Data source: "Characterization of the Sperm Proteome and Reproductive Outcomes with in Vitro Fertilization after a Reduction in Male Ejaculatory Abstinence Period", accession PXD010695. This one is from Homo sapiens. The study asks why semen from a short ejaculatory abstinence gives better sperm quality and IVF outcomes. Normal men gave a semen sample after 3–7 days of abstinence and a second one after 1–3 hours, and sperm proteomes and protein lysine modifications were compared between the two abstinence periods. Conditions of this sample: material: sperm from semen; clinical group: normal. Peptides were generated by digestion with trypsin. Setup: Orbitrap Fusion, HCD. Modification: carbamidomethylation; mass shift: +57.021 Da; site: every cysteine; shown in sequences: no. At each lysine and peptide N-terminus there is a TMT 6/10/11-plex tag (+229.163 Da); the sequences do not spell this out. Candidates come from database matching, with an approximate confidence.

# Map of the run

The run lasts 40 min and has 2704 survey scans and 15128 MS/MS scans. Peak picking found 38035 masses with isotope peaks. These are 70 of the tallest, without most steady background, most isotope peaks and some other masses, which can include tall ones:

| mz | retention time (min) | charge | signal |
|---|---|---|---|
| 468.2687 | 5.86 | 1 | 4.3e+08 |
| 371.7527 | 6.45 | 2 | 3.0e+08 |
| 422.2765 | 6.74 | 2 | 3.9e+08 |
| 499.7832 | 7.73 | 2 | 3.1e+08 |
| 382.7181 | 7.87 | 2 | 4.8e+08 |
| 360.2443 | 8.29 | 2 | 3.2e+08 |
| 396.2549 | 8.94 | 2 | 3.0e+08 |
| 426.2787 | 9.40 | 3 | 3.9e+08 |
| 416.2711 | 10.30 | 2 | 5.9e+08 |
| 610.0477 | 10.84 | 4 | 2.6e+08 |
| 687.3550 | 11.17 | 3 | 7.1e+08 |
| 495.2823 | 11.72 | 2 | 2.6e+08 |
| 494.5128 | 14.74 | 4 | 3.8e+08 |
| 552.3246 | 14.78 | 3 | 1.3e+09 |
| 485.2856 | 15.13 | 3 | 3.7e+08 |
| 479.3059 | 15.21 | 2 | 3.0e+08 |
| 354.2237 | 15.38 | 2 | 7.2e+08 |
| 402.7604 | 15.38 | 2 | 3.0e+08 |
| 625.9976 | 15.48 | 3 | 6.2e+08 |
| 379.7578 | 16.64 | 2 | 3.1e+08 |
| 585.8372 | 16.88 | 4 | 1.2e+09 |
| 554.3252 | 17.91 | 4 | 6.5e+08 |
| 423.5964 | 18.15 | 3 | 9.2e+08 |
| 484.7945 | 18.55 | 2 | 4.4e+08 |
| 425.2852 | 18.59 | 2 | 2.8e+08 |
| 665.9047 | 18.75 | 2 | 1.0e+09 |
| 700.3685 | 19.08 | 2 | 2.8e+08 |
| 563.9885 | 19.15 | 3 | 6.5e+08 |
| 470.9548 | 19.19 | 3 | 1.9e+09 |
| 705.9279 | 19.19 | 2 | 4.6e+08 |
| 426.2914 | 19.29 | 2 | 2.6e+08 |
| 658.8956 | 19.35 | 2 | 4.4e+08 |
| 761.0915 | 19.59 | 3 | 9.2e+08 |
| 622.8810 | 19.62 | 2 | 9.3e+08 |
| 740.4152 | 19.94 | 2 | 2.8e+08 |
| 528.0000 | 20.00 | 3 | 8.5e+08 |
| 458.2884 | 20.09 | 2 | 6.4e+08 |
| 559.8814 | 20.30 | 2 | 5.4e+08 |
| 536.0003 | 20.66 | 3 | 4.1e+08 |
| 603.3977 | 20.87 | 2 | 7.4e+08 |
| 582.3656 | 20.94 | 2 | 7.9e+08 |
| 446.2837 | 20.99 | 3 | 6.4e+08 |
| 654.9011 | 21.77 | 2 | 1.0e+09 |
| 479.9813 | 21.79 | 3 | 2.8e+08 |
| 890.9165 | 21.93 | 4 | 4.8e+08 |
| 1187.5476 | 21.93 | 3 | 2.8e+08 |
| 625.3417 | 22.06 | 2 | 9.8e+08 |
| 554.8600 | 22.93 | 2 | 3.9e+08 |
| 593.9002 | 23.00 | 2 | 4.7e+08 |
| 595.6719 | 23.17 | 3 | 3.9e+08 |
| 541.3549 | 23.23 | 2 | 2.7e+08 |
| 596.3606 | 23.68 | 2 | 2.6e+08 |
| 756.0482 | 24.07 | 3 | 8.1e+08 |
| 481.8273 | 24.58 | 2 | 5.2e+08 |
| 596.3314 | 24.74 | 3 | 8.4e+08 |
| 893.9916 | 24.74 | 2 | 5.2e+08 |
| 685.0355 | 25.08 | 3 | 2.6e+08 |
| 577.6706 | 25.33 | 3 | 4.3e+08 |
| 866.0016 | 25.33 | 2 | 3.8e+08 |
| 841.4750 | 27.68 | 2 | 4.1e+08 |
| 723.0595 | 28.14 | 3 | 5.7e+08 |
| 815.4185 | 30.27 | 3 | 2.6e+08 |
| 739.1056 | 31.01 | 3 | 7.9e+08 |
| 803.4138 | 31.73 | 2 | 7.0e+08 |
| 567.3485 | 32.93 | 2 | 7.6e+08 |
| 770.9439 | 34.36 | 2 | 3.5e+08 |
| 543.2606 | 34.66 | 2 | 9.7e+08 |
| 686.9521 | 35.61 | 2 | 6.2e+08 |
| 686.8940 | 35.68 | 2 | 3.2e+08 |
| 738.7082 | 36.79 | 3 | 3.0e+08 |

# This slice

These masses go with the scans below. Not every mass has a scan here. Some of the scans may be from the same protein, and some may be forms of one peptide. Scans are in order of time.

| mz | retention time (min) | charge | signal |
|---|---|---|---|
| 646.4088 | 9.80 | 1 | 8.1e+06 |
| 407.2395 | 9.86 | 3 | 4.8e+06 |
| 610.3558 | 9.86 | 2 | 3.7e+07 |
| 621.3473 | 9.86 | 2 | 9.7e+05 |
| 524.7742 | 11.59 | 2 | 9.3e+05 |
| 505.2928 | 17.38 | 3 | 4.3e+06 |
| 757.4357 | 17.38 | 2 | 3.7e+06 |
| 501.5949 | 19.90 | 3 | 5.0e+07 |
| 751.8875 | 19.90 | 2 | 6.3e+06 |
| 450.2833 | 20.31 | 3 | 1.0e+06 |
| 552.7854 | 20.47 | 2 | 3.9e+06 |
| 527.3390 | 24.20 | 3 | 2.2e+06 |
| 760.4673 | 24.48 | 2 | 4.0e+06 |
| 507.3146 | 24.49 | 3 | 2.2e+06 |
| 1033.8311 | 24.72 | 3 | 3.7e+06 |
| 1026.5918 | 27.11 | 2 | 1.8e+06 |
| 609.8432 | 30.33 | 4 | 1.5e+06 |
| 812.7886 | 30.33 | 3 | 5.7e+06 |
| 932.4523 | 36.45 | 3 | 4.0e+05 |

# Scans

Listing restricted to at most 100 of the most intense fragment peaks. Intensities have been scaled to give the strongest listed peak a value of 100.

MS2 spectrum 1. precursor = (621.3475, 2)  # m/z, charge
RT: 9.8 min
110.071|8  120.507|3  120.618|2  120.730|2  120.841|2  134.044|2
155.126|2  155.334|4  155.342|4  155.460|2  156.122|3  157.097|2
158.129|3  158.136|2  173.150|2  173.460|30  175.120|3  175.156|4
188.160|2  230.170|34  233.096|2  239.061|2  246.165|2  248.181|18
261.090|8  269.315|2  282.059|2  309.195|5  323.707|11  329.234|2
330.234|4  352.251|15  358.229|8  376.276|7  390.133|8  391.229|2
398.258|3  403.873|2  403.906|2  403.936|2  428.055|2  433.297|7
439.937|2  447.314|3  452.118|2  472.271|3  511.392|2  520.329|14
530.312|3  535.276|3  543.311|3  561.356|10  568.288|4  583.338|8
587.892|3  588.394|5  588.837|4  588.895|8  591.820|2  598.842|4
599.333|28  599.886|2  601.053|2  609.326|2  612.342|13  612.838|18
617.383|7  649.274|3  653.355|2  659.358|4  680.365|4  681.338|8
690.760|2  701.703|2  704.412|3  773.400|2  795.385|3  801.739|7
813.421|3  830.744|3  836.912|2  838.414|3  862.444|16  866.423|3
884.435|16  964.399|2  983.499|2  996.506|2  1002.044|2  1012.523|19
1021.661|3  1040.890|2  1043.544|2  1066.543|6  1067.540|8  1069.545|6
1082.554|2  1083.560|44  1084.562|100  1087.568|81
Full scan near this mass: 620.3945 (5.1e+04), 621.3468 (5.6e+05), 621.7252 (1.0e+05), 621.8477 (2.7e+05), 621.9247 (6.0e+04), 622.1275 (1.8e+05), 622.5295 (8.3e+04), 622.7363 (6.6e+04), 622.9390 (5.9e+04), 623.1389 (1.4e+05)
Rank 1: QATENAK with a sodium ion in place of a proton (+21.982 Da) (unlocalised)
Probability correct: 0.40
Protein: Elongation factor 1-gamma (EEF1G, P26641), if the peptide is right
Peak identities:
cleaved tag	230.170
a1	330.234
b1	358.229
y1	376.276
y2	447.314
b3	530.312
y3	561.356
prec-H2O++	612.342
prec-NH3++	612.838
b4	681.338
b5	795.385
y5	813.421
b6	866.423

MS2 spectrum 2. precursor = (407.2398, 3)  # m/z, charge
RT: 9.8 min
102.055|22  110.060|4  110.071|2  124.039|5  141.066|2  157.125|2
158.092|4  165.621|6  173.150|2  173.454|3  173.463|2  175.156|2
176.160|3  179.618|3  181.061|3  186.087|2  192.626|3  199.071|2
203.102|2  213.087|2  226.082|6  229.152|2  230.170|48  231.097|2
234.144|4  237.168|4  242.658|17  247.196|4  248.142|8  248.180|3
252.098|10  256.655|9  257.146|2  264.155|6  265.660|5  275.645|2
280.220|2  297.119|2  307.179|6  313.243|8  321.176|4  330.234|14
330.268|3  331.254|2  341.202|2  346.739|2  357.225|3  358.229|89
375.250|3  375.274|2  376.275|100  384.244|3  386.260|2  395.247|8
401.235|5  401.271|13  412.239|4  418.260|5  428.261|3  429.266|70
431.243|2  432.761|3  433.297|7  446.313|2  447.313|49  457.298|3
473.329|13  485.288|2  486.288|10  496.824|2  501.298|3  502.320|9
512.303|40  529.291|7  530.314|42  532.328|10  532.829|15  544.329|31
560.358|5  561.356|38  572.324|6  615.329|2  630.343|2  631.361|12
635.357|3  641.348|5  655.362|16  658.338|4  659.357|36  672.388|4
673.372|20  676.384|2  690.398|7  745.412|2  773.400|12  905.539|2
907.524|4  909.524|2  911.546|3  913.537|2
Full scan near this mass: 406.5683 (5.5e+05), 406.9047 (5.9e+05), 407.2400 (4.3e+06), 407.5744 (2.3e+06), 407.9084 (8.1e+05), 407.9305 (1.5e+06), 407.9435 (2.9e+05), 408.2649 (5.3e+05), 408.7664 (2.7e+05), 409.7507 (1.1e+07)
Rank 1: QATENAK
Probability correct: 0.99
Protein: Elongation factor 1-gamma (EEF1G, P26641)
Peak identities:
imm. E	102.055
int NA-CO	158.092
int NA	186.087
int TE-CO	203.102
int TE-H2O	213.087
cleaved tag	230.170
int TE	231.097
a1	330.234
b1	358.229
y1	376.275
prec-H2O+++	401.235
a2	401.271
b2-NH3	412.239
b2	429.266
y2	447.313
a3	502.320
b3-H2O	512.303
b3	530.314
y3-NH3	544.329
y3	561.356
a4	631.361
b4-H2O	641.348
b4	659.357
y4-H2O	672.388
y4-NH3	673.372
y4	690.398
b5	773.400

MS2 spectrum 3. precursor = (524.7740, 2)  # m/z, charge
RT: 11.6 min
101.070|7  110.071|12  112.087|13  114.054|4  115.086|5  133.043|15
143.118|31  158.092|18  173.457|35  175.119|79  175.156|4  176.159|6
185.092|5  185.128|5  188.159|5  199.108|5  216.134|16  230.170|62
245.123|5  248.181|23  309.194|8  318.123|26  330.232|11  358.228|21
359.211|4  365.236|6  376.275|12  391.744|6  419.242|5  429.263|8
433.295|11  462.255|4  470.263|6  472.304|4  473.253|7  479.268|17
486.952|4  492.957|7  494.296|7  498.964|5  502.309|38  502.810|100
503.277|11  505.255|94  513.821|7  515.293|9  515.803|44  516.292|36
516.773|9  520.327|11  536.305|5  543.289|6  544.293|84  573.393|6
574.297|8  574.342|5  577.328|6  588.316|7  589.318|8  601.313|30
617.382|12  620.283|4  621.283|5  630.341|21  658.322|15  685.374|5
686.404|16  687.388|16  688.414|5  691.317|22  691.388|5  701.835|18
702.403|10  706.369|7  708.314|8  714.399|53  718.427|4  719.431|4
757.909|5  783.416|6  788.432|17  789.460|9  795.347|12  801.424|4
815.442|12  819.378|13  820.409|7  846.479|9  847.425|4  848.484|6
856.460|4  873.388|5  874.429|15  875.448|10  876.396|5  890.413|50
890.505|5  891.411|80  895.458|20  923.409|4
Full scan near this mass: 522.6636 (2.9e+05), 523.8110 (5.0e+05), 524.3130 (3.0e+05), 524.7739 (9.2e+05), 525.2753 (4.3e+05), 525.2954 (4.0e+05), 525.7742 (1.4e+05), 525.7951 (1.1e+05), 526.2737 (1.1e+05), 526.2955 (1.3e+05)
Rank 1: QADGLCR
Probability correct: 0.99
Protein: Tyrosine-protein kinase Lyn (LYN, P07948)
Peak identities:
imm. Q	101.070
imm. R-NH3	112.087
imm. C(cam)	133.043
y1-NH3	158.092
y1	175.119
cleaved tag	230.170
y2-NH3	318.123
a1	330.232
b1	358.228
b2	429.263
y4	505.255
a3	516.292
b3	544.293
b4	601.313
y5	620.283
a5	686.404
y6	691.317
b5	714.399
b6	874.429

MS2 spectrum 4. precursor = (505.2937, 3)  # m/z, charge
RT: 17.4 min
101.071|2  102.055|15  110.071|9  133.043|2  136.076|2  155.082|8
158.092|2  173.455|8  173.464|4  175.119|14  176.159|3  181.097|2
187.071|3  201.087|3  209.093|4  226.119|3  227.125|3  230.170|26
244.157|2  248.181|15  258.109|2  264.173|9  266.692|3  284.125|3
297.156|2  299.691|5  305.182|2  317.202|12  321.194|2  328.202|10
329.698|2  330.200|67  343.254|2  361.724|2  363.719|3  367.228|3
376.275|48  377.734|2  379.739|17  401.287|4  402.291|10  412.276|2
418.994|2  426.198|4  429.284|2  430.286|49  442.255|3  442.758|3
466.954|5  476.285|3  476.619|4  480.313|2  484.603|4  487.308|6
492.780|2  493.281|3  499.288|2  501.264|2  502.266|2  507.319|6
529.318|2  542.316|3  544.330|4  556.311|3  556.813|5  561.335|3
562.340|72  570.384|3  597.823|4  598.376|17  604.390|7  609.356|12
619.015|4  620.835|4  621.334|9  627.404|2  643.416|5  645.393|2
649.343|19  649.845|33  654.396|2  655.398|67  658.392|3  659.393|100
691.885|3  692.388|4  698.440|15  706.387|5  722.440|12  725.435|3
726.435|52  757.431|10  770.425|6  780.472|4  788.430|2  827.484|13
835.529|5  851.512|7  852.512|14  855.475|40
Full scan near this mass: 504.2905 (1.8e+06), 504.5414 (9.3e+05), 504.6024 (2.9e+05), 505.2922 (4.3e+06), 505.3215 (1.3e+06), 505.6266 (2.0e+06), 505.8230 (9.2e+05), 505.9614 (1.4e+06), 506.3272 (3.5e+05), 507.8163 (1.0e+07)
Rank 1: SIPAGAEPGEK
Probability correct: 0.99
Protein: Jupiter microtubule associated homolog 2 (JPT2, Q9H910)
Peak identities:
imm. E	102.055
int PG	155.082
int GE	187.071
int AE	201.087
int PAG	226.119
cleaved tag	230.170
y2-H2O++	244.157
int GAE	258.109
int EPG	284.125
int PAGA	297.156
b1	317.202
y4-H2O++	321.194
y4++	330.200
y1	376.275
a2	402.291
b2-H2O	412.276
int PAGAE	426.198
b2	430.286
y2-H2O	487.308
prec-H2O+++	499.288
y3-H2O	544.330
y3	562.340
a4	570.384
b4	598.376
a5	627.404
b5	655.398
y4	659.393
a6	698.440
b6	726.435
prec++	757.431
y5-H2O	770.425
y5	788.430
a7	827.484
b7	855.475

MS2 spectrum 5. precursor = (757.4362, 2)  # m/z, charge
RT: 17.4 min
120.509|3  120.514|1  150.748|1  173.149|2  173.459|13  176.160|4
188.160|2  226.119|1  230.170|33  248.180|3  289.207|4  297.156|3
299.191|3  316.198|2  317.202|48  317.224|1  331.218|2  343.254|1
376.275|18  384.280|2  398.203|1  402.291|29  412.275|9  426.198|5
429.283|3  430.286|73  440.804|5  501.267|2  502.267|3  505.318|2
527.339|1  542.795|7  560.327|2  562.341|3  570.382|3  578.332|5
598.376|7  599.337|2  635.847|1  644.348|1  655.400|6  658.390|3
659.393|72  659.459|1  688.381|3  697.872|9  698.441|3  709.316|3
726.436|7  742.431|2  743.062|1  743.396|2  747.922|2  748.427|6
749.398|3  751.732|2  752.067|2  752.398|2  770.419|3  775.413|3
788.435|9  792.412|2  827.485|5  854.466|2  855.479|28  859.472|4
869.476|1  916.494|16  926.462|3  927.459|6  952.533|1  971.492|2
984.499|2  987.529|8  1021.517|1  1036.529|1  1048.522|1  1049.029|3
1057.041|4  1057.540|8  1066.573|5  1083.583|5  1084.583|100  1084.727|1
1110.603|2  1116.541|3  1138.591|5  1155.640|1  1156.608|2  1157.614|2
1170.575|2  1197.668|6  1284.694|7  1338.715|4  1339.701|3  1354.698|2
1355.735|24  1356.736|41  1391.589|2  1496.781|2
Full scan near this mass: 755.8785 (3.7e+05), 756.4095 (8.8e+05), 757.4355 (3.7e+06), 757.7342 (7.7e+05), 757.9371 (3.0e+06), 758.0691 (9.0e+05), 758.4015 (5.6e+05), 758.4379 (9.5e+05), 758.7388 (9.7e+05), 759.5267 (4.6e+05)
The same neutral mass as scan 4, at another charge and at about the same time. Shared peaks include that scan's b4, b5, b6, b7, y1, y3, y4 and y5.
Rank 1: SIPAGAEPGEK
Probability correct: 0.99
Protein: Jupiter microtubule associated homolog 2 (JPT2, Q9H910)
Peak identities:
int PAG	226.119
cleaved tag	230.170
a1	289.207
int PAGA	297.156
b1	317.202
y1	376.275
a2	402.291
b2-H2O	412.275
int PAGAE	426.198
b2	430.286
y2	505.318
b3	527.339
y9++	542.795
y3	562.341
a4	570.382
b4	598.376
y10++	599.337
b5	655.400
y4	659.393
a6	698.441
b6	726.436
prec-H2O++	748.427
y5-H2O	770.419
y5	788.435
a7	827.485
b7	855.479
y6	859.472
y7	916.494
b8	952.533
y8	987.529
y9-H2O	1066.573
y9	1084.583
a10	1110.603
b10	1138.591
y10	1197.668
Further peaks fit a co-eluting peptide: TTQQSPEDCDFKK (3+, m/z 757.74): b3 560.327, b4 688.381, b5 775.413, b8 1116.541, b10 1391.589, y8 1496.781

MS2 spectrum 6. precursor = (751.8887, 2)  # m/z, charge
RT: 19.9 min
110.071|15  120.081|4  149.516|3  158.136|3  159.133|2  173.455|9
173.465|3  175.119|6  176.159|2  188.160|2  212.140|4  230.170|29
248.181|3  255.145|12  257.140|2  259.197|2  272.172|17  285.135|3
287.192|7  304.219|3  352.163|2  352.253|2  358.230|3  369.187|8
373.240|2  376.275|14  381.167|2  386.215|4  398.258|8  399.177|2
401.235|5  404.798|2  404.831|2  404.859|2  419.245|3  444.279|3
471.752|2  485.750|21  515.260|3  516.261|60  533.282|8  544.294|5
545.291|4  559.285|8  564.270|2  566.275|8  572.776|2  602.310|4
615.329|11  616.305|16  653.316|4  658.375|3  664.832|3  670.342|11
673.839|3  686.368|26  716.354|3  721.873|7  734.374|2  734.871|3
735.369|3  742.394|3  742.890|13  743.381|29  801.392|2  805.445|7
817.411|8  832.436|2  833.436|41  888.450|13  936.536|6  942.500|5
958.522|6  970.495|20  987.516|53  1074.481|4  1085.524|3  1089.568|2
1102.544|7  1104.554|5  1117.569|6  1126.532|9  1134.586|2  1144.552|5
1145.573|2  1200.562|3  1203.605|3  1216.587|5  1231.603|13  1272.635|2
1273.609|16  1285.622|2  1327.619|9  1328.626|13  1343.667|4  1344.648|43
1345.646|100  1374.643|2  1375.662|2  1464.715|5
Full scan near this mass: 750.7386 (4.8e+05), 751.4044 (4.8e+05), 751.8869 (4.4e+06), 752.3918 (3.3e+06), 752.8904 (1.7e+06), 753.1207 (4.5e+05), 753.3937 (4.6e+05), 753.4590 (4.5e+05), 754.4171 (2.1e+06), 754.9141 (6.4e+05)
Rank 1: GNDVAFHFNPR
Probability correct: 0.99
Protein: Galectin-3 (LGALS3, P17931)
Peak identities:
imm. H	110.071
imm. F	120.081
y1	175.119
cleaved tag	230.170
y2-NH3	255.145
int FH-CO	257.140
a1	259.197
y2	272.172
int FH	285.135
b1	287.192
y3-NH3	369.187
a2	373.240
y3	386.215
int HFN	399.177
b2	401.235
b7++	485.750
b3	516.261
y4	533.282
b8++	559.285
b4	615.329
b9++	616.305
y5-NH3	653.316
a5	658.375
b10++	664.832
y5	670.342
b5	686.368
prec-H2O++	742.890
prec-NH3++	743.381
a6	805.445
y6	817.411
b6	833.436
y7	888.450
a7	942.500
b7	970.495
y8	987.516
y9-NH3	1085.524
a8	1089.568
y9	1102.544
b8	1117.569
a9	1203.605
y10	1216.587
b9	1231.603

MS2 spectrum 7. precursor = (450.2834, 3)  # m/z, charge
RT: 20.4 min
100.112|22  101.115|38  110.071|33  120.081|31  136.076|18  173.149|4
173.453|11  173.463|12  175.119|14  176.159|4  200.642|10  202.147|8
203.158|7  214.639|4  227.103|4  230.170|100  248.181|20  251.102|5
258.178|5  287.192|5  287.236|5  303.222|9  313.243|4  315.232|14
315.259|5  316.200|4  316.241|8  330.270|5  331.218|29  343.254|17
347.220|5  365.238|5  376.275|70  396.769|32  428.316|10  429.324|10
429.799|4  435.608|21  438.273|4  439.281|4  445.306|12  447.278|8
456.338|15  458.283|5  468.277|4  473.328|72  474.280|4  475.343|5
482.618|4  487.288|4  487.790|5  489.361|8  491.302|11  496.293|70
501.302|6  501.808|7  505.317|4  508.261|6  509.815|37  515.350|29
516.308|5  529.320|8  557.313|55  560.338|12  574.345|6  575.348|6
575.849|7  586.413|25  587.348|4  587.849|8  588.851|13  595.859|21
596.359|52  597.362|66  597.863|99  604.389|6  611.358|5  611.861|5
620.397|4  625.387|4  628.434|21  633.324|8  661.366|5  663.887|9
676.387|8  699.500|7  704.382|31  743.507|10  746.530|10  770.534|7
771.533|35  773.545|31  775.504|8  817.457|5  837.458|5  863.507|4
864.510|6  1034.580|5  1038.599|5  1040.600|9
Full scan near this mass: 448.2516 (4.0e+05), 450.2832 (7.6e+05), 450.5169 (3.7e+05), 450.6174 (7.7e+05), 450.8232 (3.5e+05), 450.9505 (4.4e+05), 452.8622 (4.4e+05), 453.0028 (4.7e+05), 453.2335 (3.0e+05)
Rank 1: TPEFLRK
Probability correct: 0.95
Protein: Elongation factor 1-gamma (EEF1G, P26641)
Peak identities:
imm. F	120.081
cleaved tag	230.170
y2-NH3++	258.178
a1	303.222
b1	331.218
y1	376.275
y4++	396.769
b6++	487.288
b6++ M+1	487.790
y6-NH3++	501.302
y6-NH3++ M+1	501.808
y6++	509.815
y2-NH3	515.350
a3	529.320
b3	557.313
y3-NH3	628.434
a4	676.387
b4	704.382
y4-NH3	775.504

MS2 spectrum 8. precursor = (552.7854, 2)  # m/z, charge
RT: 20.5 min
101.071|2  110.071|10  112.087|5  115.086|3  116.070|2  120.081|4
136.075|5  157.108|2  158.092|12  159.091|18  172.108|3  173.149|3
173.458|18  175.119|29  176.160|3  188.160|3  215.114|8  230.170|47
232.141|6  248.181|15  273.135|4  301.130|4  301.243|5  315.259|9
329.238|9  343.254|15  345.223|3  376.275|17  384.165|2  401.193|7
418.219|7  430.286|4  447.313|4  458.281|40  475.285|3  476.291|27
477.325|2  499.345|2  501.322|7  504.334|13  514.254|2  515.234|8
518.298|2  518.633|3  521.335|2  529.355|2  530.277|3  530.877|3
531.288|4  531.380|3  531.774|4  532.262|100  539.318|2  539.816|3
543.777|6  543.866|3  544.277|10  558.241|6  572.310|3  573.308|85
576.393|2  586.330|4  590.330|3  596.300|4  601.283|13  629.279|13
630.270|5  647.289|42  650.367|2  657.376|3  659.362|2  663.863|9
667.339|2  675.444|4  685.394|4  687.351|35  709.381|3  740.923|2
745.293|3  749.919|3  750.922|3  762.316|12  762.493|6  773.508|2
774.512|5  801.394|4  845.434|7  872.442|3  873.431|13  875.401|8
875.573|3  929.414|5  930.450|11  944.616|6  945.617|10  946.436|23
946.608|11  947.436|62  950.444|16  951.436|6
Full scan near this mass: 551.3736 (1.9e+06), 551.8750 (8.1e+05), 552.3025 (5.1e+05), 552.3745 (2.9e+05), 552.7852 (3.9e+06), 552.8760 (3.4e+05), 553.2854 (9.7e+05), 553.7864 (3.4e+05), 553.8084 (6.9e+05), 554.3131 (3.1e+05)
Rank 1: LDN[+0.9840]NWGR
Probability correct: 0.99
Protein: Galectin-3 (LGALS3, P17931)
Peak identities:
imm. R-NH3	112.087
y1-H2O	157.108
y1-NH3	158.092
imm. W	159.091
y1	175.119
y2-NH3	215.114
cleaved tag	230.170
y2	232.141
int NW-CO	273.135
int NW	301.130
a1	315.259
b1	343.254
y3-NH3	401.193
y3	418.219
a2	430.286
b2	458.281
y4-H2O	514.254
y4-NH3	515.234
y4	532.262
prec-H2O++	543.777
prec-NH3++	544.277
b3	573.308
y5	647.289
b4	687.351
y6-NH3	745.293
y6	762.316
a5	845.434
b5	873.431
b6	930.450

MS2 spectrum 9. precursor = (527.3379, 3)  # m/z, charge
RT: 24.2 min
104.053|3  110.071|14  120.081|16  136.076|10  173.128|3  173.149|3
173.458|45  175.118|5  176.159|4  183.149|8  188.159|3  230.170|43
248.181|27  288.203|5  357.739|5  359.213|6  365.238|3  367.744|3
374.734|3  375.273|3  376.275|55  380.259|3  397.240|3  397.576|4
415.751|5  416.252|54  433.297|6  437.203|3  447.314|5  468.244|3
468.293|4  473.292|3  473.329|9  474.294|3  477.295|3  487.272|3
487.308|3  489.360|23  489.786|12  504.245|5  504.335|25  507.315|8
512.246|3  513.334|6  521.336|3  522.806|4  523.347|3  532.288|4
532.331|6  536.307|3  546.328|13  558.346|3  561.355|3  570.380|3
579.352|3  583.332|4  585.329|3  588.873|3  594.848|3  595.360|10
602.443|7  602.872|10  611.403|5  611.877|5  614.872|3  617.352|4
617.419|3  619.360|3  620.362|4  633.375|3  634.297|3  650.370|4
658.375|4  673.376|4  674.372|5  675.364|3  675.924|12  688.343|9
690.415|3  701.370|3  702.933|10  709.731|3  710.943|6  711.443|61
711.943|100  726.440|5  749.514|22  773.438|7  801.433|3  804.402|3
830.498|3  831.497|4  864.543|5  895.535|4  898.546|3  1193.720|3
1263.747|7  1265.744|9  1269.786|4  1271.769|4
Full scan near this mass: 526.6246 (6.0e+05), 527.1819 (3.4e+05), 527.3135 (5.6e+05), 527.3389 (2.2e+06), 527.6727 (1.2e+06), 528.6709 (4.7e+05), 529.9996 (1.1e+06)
Rank 1: EKDFLLK
Probability correct: 0.95
Protein: Alpha-taxilin (TXLNA, P40222)
Peak identities:
imm. F	120.081
cleaved tag	230.170
b1	359.213
y1	376.275
b3++	416.252
y2	489.360
b4++	489.786
prec-H2O+++	521.336
b5++	546.328
y3	602.443
b6++	602.872
y6++	611.403
int KDF	620.362
y4	749.514
b3	831.497
y5	864.543

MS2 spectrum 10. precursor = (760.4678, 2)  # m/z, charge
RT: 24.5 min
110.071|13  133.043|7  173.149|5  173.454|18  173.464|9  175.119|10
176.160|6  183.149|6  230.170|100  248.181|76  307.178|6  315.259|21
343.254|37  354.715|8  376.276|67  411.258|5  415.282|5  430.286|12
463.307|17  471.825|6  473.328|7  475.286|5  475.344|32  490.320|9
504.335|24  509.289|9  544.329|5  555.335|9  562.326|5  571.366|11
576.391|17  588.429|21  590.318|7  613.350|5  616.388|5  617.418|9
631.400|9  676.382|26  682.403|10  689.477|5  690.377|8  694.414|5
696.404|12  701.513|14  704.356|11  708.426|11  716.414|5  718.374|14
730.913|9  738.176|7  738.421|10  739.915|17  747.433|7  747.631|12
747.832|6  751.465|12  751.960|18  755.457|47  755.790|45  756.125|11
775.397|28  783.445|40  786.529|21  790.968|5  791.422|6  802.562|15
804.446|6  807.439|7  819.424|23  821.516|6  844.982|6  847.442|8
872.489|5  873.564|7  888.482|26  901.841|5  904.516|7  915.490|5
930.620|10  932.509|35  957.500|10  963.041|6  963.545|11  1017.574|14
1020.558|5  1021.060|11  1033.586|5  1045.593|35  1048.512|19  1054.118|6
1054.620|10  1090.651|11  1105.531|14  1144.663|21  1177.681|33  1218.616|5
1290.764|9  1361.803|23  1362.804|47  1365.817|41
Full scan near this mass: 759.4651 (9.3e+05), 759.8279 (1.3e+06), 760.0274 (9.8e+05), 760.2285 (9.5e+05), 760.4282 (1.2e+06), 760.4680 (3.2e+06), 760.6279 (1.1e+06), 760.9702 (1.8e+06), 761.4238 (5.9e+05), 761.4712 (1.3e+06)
Rank 1: ISCQTLIVK
Probability correct: 0.99
Protein: Glycoprotein integral membrane protein 1 (GINM1, Q9NU53)
Peak identities:
imm. C(cam)	133.043
cleaved tag	230.170
a1	315.259
b1	343.254
y1	376.276
b2	430.286
y2	475.344
a3	562.326
y3	588.429
b3	590.318
a4	690.377
y4	701.513
b4	718.374
prec-H2O++	751.465
prec-NH3++	751.960
y5	802.562
b5	819.424
a6	904.516
b6-NH3	915.490
y6	930.620
b6	932.509
b7	1045.593
y7	1090.651
b8	1144.663
y8	1177.681

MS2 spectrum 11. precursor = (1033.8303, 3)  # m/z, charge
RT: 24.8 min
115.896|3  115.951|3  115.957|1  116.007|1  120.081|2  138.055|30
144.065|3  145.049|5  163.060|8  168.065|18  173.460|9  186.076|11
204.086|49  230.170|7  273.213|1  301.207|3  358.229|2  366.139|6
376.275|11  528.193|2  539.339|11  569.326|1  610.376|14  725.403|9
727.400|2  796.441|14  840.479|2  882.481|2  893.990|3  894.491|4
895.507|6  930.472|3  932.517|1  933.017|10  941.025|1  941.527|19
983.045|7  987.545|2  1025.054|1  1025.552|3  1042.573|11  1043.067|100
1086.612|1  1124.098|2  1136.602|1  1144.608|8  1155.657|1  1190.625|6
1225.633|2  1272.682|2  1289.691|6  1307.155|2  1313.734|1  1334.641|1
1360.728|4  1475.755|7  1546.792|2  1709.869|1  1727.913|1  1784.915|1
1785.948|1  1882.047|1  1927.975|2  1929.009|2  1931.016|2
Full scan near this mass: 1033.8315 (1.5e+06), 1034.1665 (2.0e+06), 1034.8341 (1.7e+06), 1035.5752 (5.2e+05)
Rank 1: AGPN[+1216.4229]GTLFVADAYK as its M+1 isotope
Probability correct: 0.90
Protein: Adipocyte plasma membrane-associated protein (APMAP, Q9HDC9)
Peak identities:
imm. F	120.081
HexNAc fragment oxonium	138.055
HexNAc fragment oxonium	144.065
HexNAc-2H2O oxonium	168.065
HexNAc-H2O oxonium	186.076
HexNAc oxonium	204.086
cleaved tag	230.170
a1	273.213
b1	301.207
b2	358.229
HexHexNAc oxonium	366.139
y1	376.275
Hex2HexNAc oxonium	528.193
y2	539.339
b4	569.326
y3	610.376
y4	725.403
b6	727.400
y5	796.441
b7	840.479
y6	895.507
Y0++	941.527
b8	987.545
y7-NH3	1025.552
y7	1042.573
Y1++	1043.067
b9	1086.612
Y2++	1144.608
y8	1155.657
Y3++	1225.633
b11	1272.682
y10	1313.734
Y0	1882.047

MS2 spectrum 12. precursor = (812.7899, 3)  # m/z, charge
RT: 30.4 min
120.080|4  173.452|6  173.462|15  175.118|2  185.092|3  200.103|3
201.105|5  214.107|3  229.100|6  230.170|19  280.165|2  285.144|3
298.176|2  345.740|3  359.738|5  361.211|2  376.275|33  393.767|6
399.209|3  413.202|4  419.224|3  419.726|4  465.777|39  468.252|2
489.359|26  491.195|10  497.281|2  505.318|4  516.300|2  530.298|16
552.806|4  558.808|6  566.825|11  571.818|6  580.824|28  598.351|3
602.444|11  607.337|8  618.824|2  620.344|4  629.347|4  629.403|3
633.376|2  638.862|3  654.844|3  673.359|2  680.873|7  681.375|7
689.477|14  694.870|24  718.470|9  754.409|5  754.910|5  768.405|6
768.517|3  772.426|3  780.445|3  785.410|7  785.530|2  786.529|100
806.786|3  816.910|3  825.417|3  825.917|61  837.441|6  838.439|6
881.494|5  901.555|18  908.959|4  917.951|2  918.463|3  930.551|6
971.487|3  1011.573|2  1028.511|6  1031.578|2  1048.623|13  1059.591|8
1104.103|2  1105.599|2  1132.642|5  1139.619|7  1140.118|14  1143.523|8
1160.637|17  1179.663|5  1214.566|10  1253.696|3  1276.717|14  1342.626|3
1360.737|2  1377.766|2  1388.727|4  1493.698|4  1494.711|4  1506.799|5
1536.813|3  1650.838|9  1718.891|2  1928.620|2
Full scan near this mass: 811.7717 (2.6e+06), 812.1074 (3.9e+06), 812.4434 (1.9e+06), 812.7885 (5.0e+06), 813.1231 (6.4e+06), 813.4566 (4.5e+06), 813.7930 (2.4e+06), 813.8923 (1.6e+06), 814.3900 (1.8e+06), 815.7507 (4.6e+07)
Rank 1: MKPDETPMFDPSLLK
Probability correct: 0.99
Protein: Glucosamine 6-phosphate N-acetyltransferase (GNPNAT1, Q96EK6)
Peak identities:
imm. F	120.080
int PS	185.092
int PM-CO	201.105
int PM	229.100
cleaved tag	230.170
int PSL-H2O	280.165
int PSL	298.176
b2++	359.738
b1	361.211
y1	376.275
y5++	393.767
int DPSL	413.202
b4++	465.777
y2	489.359
int PMFD	491.195
y7-NH3++	516.300
b5++	530.298
b6-H2O++	571.818
b6++	580.824
y3	602.444
b7-H2O++	620.344
b7++	629.347
y9++	638.862
y10-NH3++	680.873
y10-NH3++ M+1	681.375
y4	689.477
b8++	694.870
b2	718.470
b9++	768.405
y5-H2O	768.517
y5	786.529
prec-H2O+++	806.786
b10-H2O++	816.910
b10++	825.917
y6	901.555
b12-H2O++	908.959
b12++	917.951
b4	930.551
y7	1048.623
b5	1059.591
a6	1132.642
b6	1160.637
y8	1179.663
y9	1276.717
y10-NH3	1360.737
y10	1377.766
b8	1388.727
y11	1506.799
b10	1650.838
y13	1718.891
Further peaks fit a co-eluting peptide: HVQDQPLGMAFVTFQEK (3+, m/z 811.77): y2 505.318, y3 633.376, y4 780.445, b5 837.441, y5 881.494

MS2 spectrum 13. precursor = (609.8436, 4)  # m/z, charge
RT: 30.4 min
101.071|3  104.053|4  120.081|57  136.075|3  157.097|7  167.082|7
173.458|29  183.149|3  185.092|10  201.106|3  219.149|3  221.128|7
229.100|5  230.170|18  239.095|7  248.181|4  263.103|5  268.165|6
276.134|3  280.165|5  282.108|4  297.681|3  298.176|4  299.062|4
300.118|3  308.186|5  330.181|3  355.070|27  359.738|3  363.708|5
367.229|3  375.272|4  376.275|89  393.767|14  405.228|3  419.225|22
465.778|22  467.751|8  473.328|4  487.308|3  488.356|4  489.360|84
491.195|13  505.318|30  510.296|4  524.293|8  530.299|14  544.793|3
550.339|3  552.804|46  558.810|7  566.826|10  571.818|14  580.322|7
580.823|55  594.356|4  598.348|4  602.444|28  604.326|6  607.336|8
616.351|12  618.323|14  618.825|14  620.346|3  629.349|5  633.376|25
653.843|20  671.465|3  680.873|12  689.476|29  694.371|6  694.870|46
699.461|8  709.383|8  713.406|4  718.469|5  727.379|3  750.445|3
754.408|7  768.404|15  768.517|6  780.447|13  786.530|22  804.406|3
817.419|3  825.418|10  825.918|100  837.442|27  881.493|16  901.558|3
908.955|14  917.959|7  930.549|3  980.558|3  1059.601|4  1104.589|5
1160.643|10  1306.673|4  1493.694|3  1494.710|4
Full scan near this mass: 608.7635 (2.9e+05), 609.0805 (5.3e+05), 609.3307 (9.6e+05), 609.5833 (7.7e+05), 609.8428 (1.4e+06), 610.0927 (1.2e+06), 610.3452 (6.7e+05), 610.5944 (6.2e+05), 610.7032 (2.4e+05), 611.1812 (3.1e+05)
Same neutral mass as scan 12, at another charge and at about the same time. The peaks in common include that scan's b12++, y1, y2, y3, y4, y5, y5++ and y6.
Rank 1: MKPDETPMFDPSLLK
Probability correct: 0.99
Protein: Glucosamine 6-phosphate N-acetyltransferase (GNPNAT1, Q96EK6)
Peak identities:
imm. M	104.053
imm. F	120.081
int PS-CO	157.097
int PS-H2O	167.082
int PS	185.092
int PM-CO	201.106
int PM	229.100
cleaved tag	230.170
int FD	263.103
int PSL-H2O	280.165
int DPS-H2O	282.108
int PSL	298.176
int DPS	300.118
b2++	359.738
y1	376.275
y5++	393.767
b4++	465.778
y2	489.360
int PMFD	491.195
b5++	530.299
b6-H2O++	571.818
b6++	580.823
y3	602.444
b7-H2O++	620.346
b7++	629.349
y4-H2O	671.465
y10-NH3++	680.873
y4	689.476
b8++	694.870
b2	718.469
b9++	768.404
y5-H2O	768.517
y5	786.530
b10++	825.918
y6	901.558
b12-H2O++	908.955
b12++	917.959
b4	930.549
b5	1059.601
b6	1160.643

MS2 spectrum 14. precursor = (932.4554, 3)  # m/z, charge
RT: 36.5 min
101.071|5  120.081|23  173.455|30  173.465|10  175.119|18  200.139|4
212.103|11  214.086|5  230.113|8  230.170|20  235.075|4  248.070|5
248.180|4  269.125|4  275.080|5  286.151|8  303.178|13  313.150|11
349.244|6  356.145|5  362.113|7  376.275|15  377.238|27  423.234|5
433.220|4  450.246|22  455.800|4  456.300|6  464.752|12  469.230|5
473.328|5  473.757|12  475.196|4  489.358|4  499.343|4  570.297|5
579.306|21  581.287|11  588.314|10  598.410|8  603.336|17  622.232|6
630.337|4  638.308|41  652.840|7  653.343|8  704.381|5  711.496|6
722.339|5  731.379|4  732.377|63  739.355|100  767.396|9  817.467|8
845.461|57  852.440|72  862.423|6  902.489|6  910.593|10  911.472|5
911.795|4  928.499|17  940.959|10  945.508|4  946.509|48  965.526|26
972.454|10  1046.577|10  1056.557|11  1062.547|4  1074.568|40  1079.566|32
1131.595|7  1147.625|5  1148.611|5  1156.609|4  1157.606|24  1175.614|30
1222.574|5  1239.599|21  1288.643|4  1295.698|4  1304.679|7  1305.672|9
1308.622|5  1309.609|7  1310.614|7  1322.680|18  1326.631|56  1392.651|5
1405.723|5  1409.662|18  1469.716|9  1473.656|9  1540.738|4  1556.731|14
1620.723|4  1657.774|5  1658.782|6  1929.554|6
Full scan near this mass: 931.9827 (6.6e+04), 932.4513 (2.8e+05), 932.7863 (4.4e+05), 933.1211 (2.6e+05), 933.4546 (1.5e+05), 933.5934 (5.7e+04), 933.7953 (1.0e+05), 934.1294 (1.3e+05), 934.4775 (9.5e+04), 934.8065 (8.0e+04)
Rank 1: FPEELTQTFM[+15.9949]SCNLITGMFQR
Probability correct: 0.99
Protein: Elongation factor 1-gamma (EEF1G, P26641)
Peak identities:
imm. Q	101.071
imm. F	120.081
y1	175.119
int TQ-H2O	212.103
int TQ	230.113
cleaved tag	230.170
int M[+15.9949]S	235.075
int SC	248.070
int CN	275.080
y2-NH3	286.151
y2	303.178
a1	349.244
int PEE	356.145
int SCN	362.113
b1	377.238
y3-NH3	433.220
y3	450.246
int PEEL	469.230
int SCNL	475.196
y4	581.287
b3	603.336
y5	638.308
a4	704.381
b4	732.377
y6	739.355
a5	817.467
b5	845.461
y7	852.440
b6-H2O	928.499
b6	946.509
y8	965.526
a7	1046.577
b7-H2O	1056.557
y9-NH3	1062.547
b7	1074.568
y9	1079.566
a8	1147.625
b8-H2O	1157.606
b8	1175.614
y10-NH3	1222.574
y10	1239.599
b9-H2O	1304.679
b9-H2O M+1	1305.672
y11-H2O	1308.622
y11-NH3	1309.609
y11-NH3 M+1	1310.614
b9	1322.680
y11	1326.631
b10-CH4SO	1405.723
y12-CH4SO	1409.662
b10	1469.716
y12	1473.656
y13-CH4SO	1556.731
y13	1620.723
y14-CH4SO	1657.774
y14-CH4SO M+1	1658.782

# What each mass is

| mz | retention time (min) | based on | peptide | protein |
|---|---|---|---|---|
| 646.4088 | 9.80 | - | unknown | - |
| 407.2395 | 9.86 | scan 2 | QATENAK | EEF1G |
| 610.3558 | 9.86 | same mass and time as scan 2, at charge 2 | QATENAK | EEF1G |
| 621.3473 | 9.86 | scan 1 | QATENAK + a sodium ion in place of a proton (+21.982 Da) (site open) (only a guess) | EEF1G, if the peptide is right |
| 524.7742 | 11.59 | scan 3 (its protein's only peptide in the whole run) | QADGLCR | LYN (rests on one peptide) |
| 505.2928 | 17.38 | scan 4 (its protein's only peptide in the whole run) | SIPAGAEPGEK | JPT2 (rests on one peptide) |
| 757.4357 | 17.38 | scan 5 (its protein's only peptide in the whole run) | SIPAGAEPGEK | JPT2 (rests on one peptide) |
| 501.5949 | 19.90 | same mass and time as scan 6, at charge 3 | GNDVAFHFNPR | LGALS3 |
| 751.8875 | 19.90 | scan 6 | GNDVAFHFNPR | LGALS3 |
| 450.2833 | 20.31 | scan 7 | TPEFLRK | EEF1G |
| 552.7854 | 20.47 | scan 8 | LDN[+0.9840]NWGR | LGALS3 |
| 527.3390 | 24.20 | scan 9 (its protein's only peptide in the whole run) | EKDFLLK | TXLNA (rests on one peptide) |
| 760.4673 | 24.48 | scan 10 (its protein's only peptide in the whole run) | ISCQTLIVK | GINM1 (rests on one peptide) |
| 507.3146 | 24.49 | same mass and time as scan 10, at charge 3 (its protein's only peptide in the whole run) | ISCQTLIVK | GINM1 (rests on one peptide) |
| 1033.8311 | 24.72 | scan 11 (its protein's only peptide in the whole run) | AGPN[+1216.4229]GTLFVADAYK as its M+1 isotope | APMAP (rests on one peptide) |
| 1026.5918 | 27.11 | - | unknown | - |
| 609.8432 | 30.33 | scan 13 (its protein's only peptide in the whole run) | MKPDETPMFDPSLLK | GNPNAT1 (rests on one peptide) |
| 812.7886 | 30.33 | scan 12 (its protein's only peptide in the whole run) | MKPDETPMFDPSLLK | GNPNAT1 (rests on one peptide) |
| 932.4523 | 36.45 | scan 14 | FPEELTQTFM[+15.9949]SCNLITGMFQR | EEF1G |

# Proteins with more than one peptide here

- Scans 2, 7 and 14: 3 peptides of Elongation factor 1-gamma (EEF1G, P26641). These scans cover residues 46-52, 126-132 and 328-348 of its 437 residues. Scan 1 may belong here too.
- Scans 6 and 8: 2 peptides of Galectin-3 (LGALS3, P17931). These scans cover residues 152-162 and 177-183 of its 250 residues.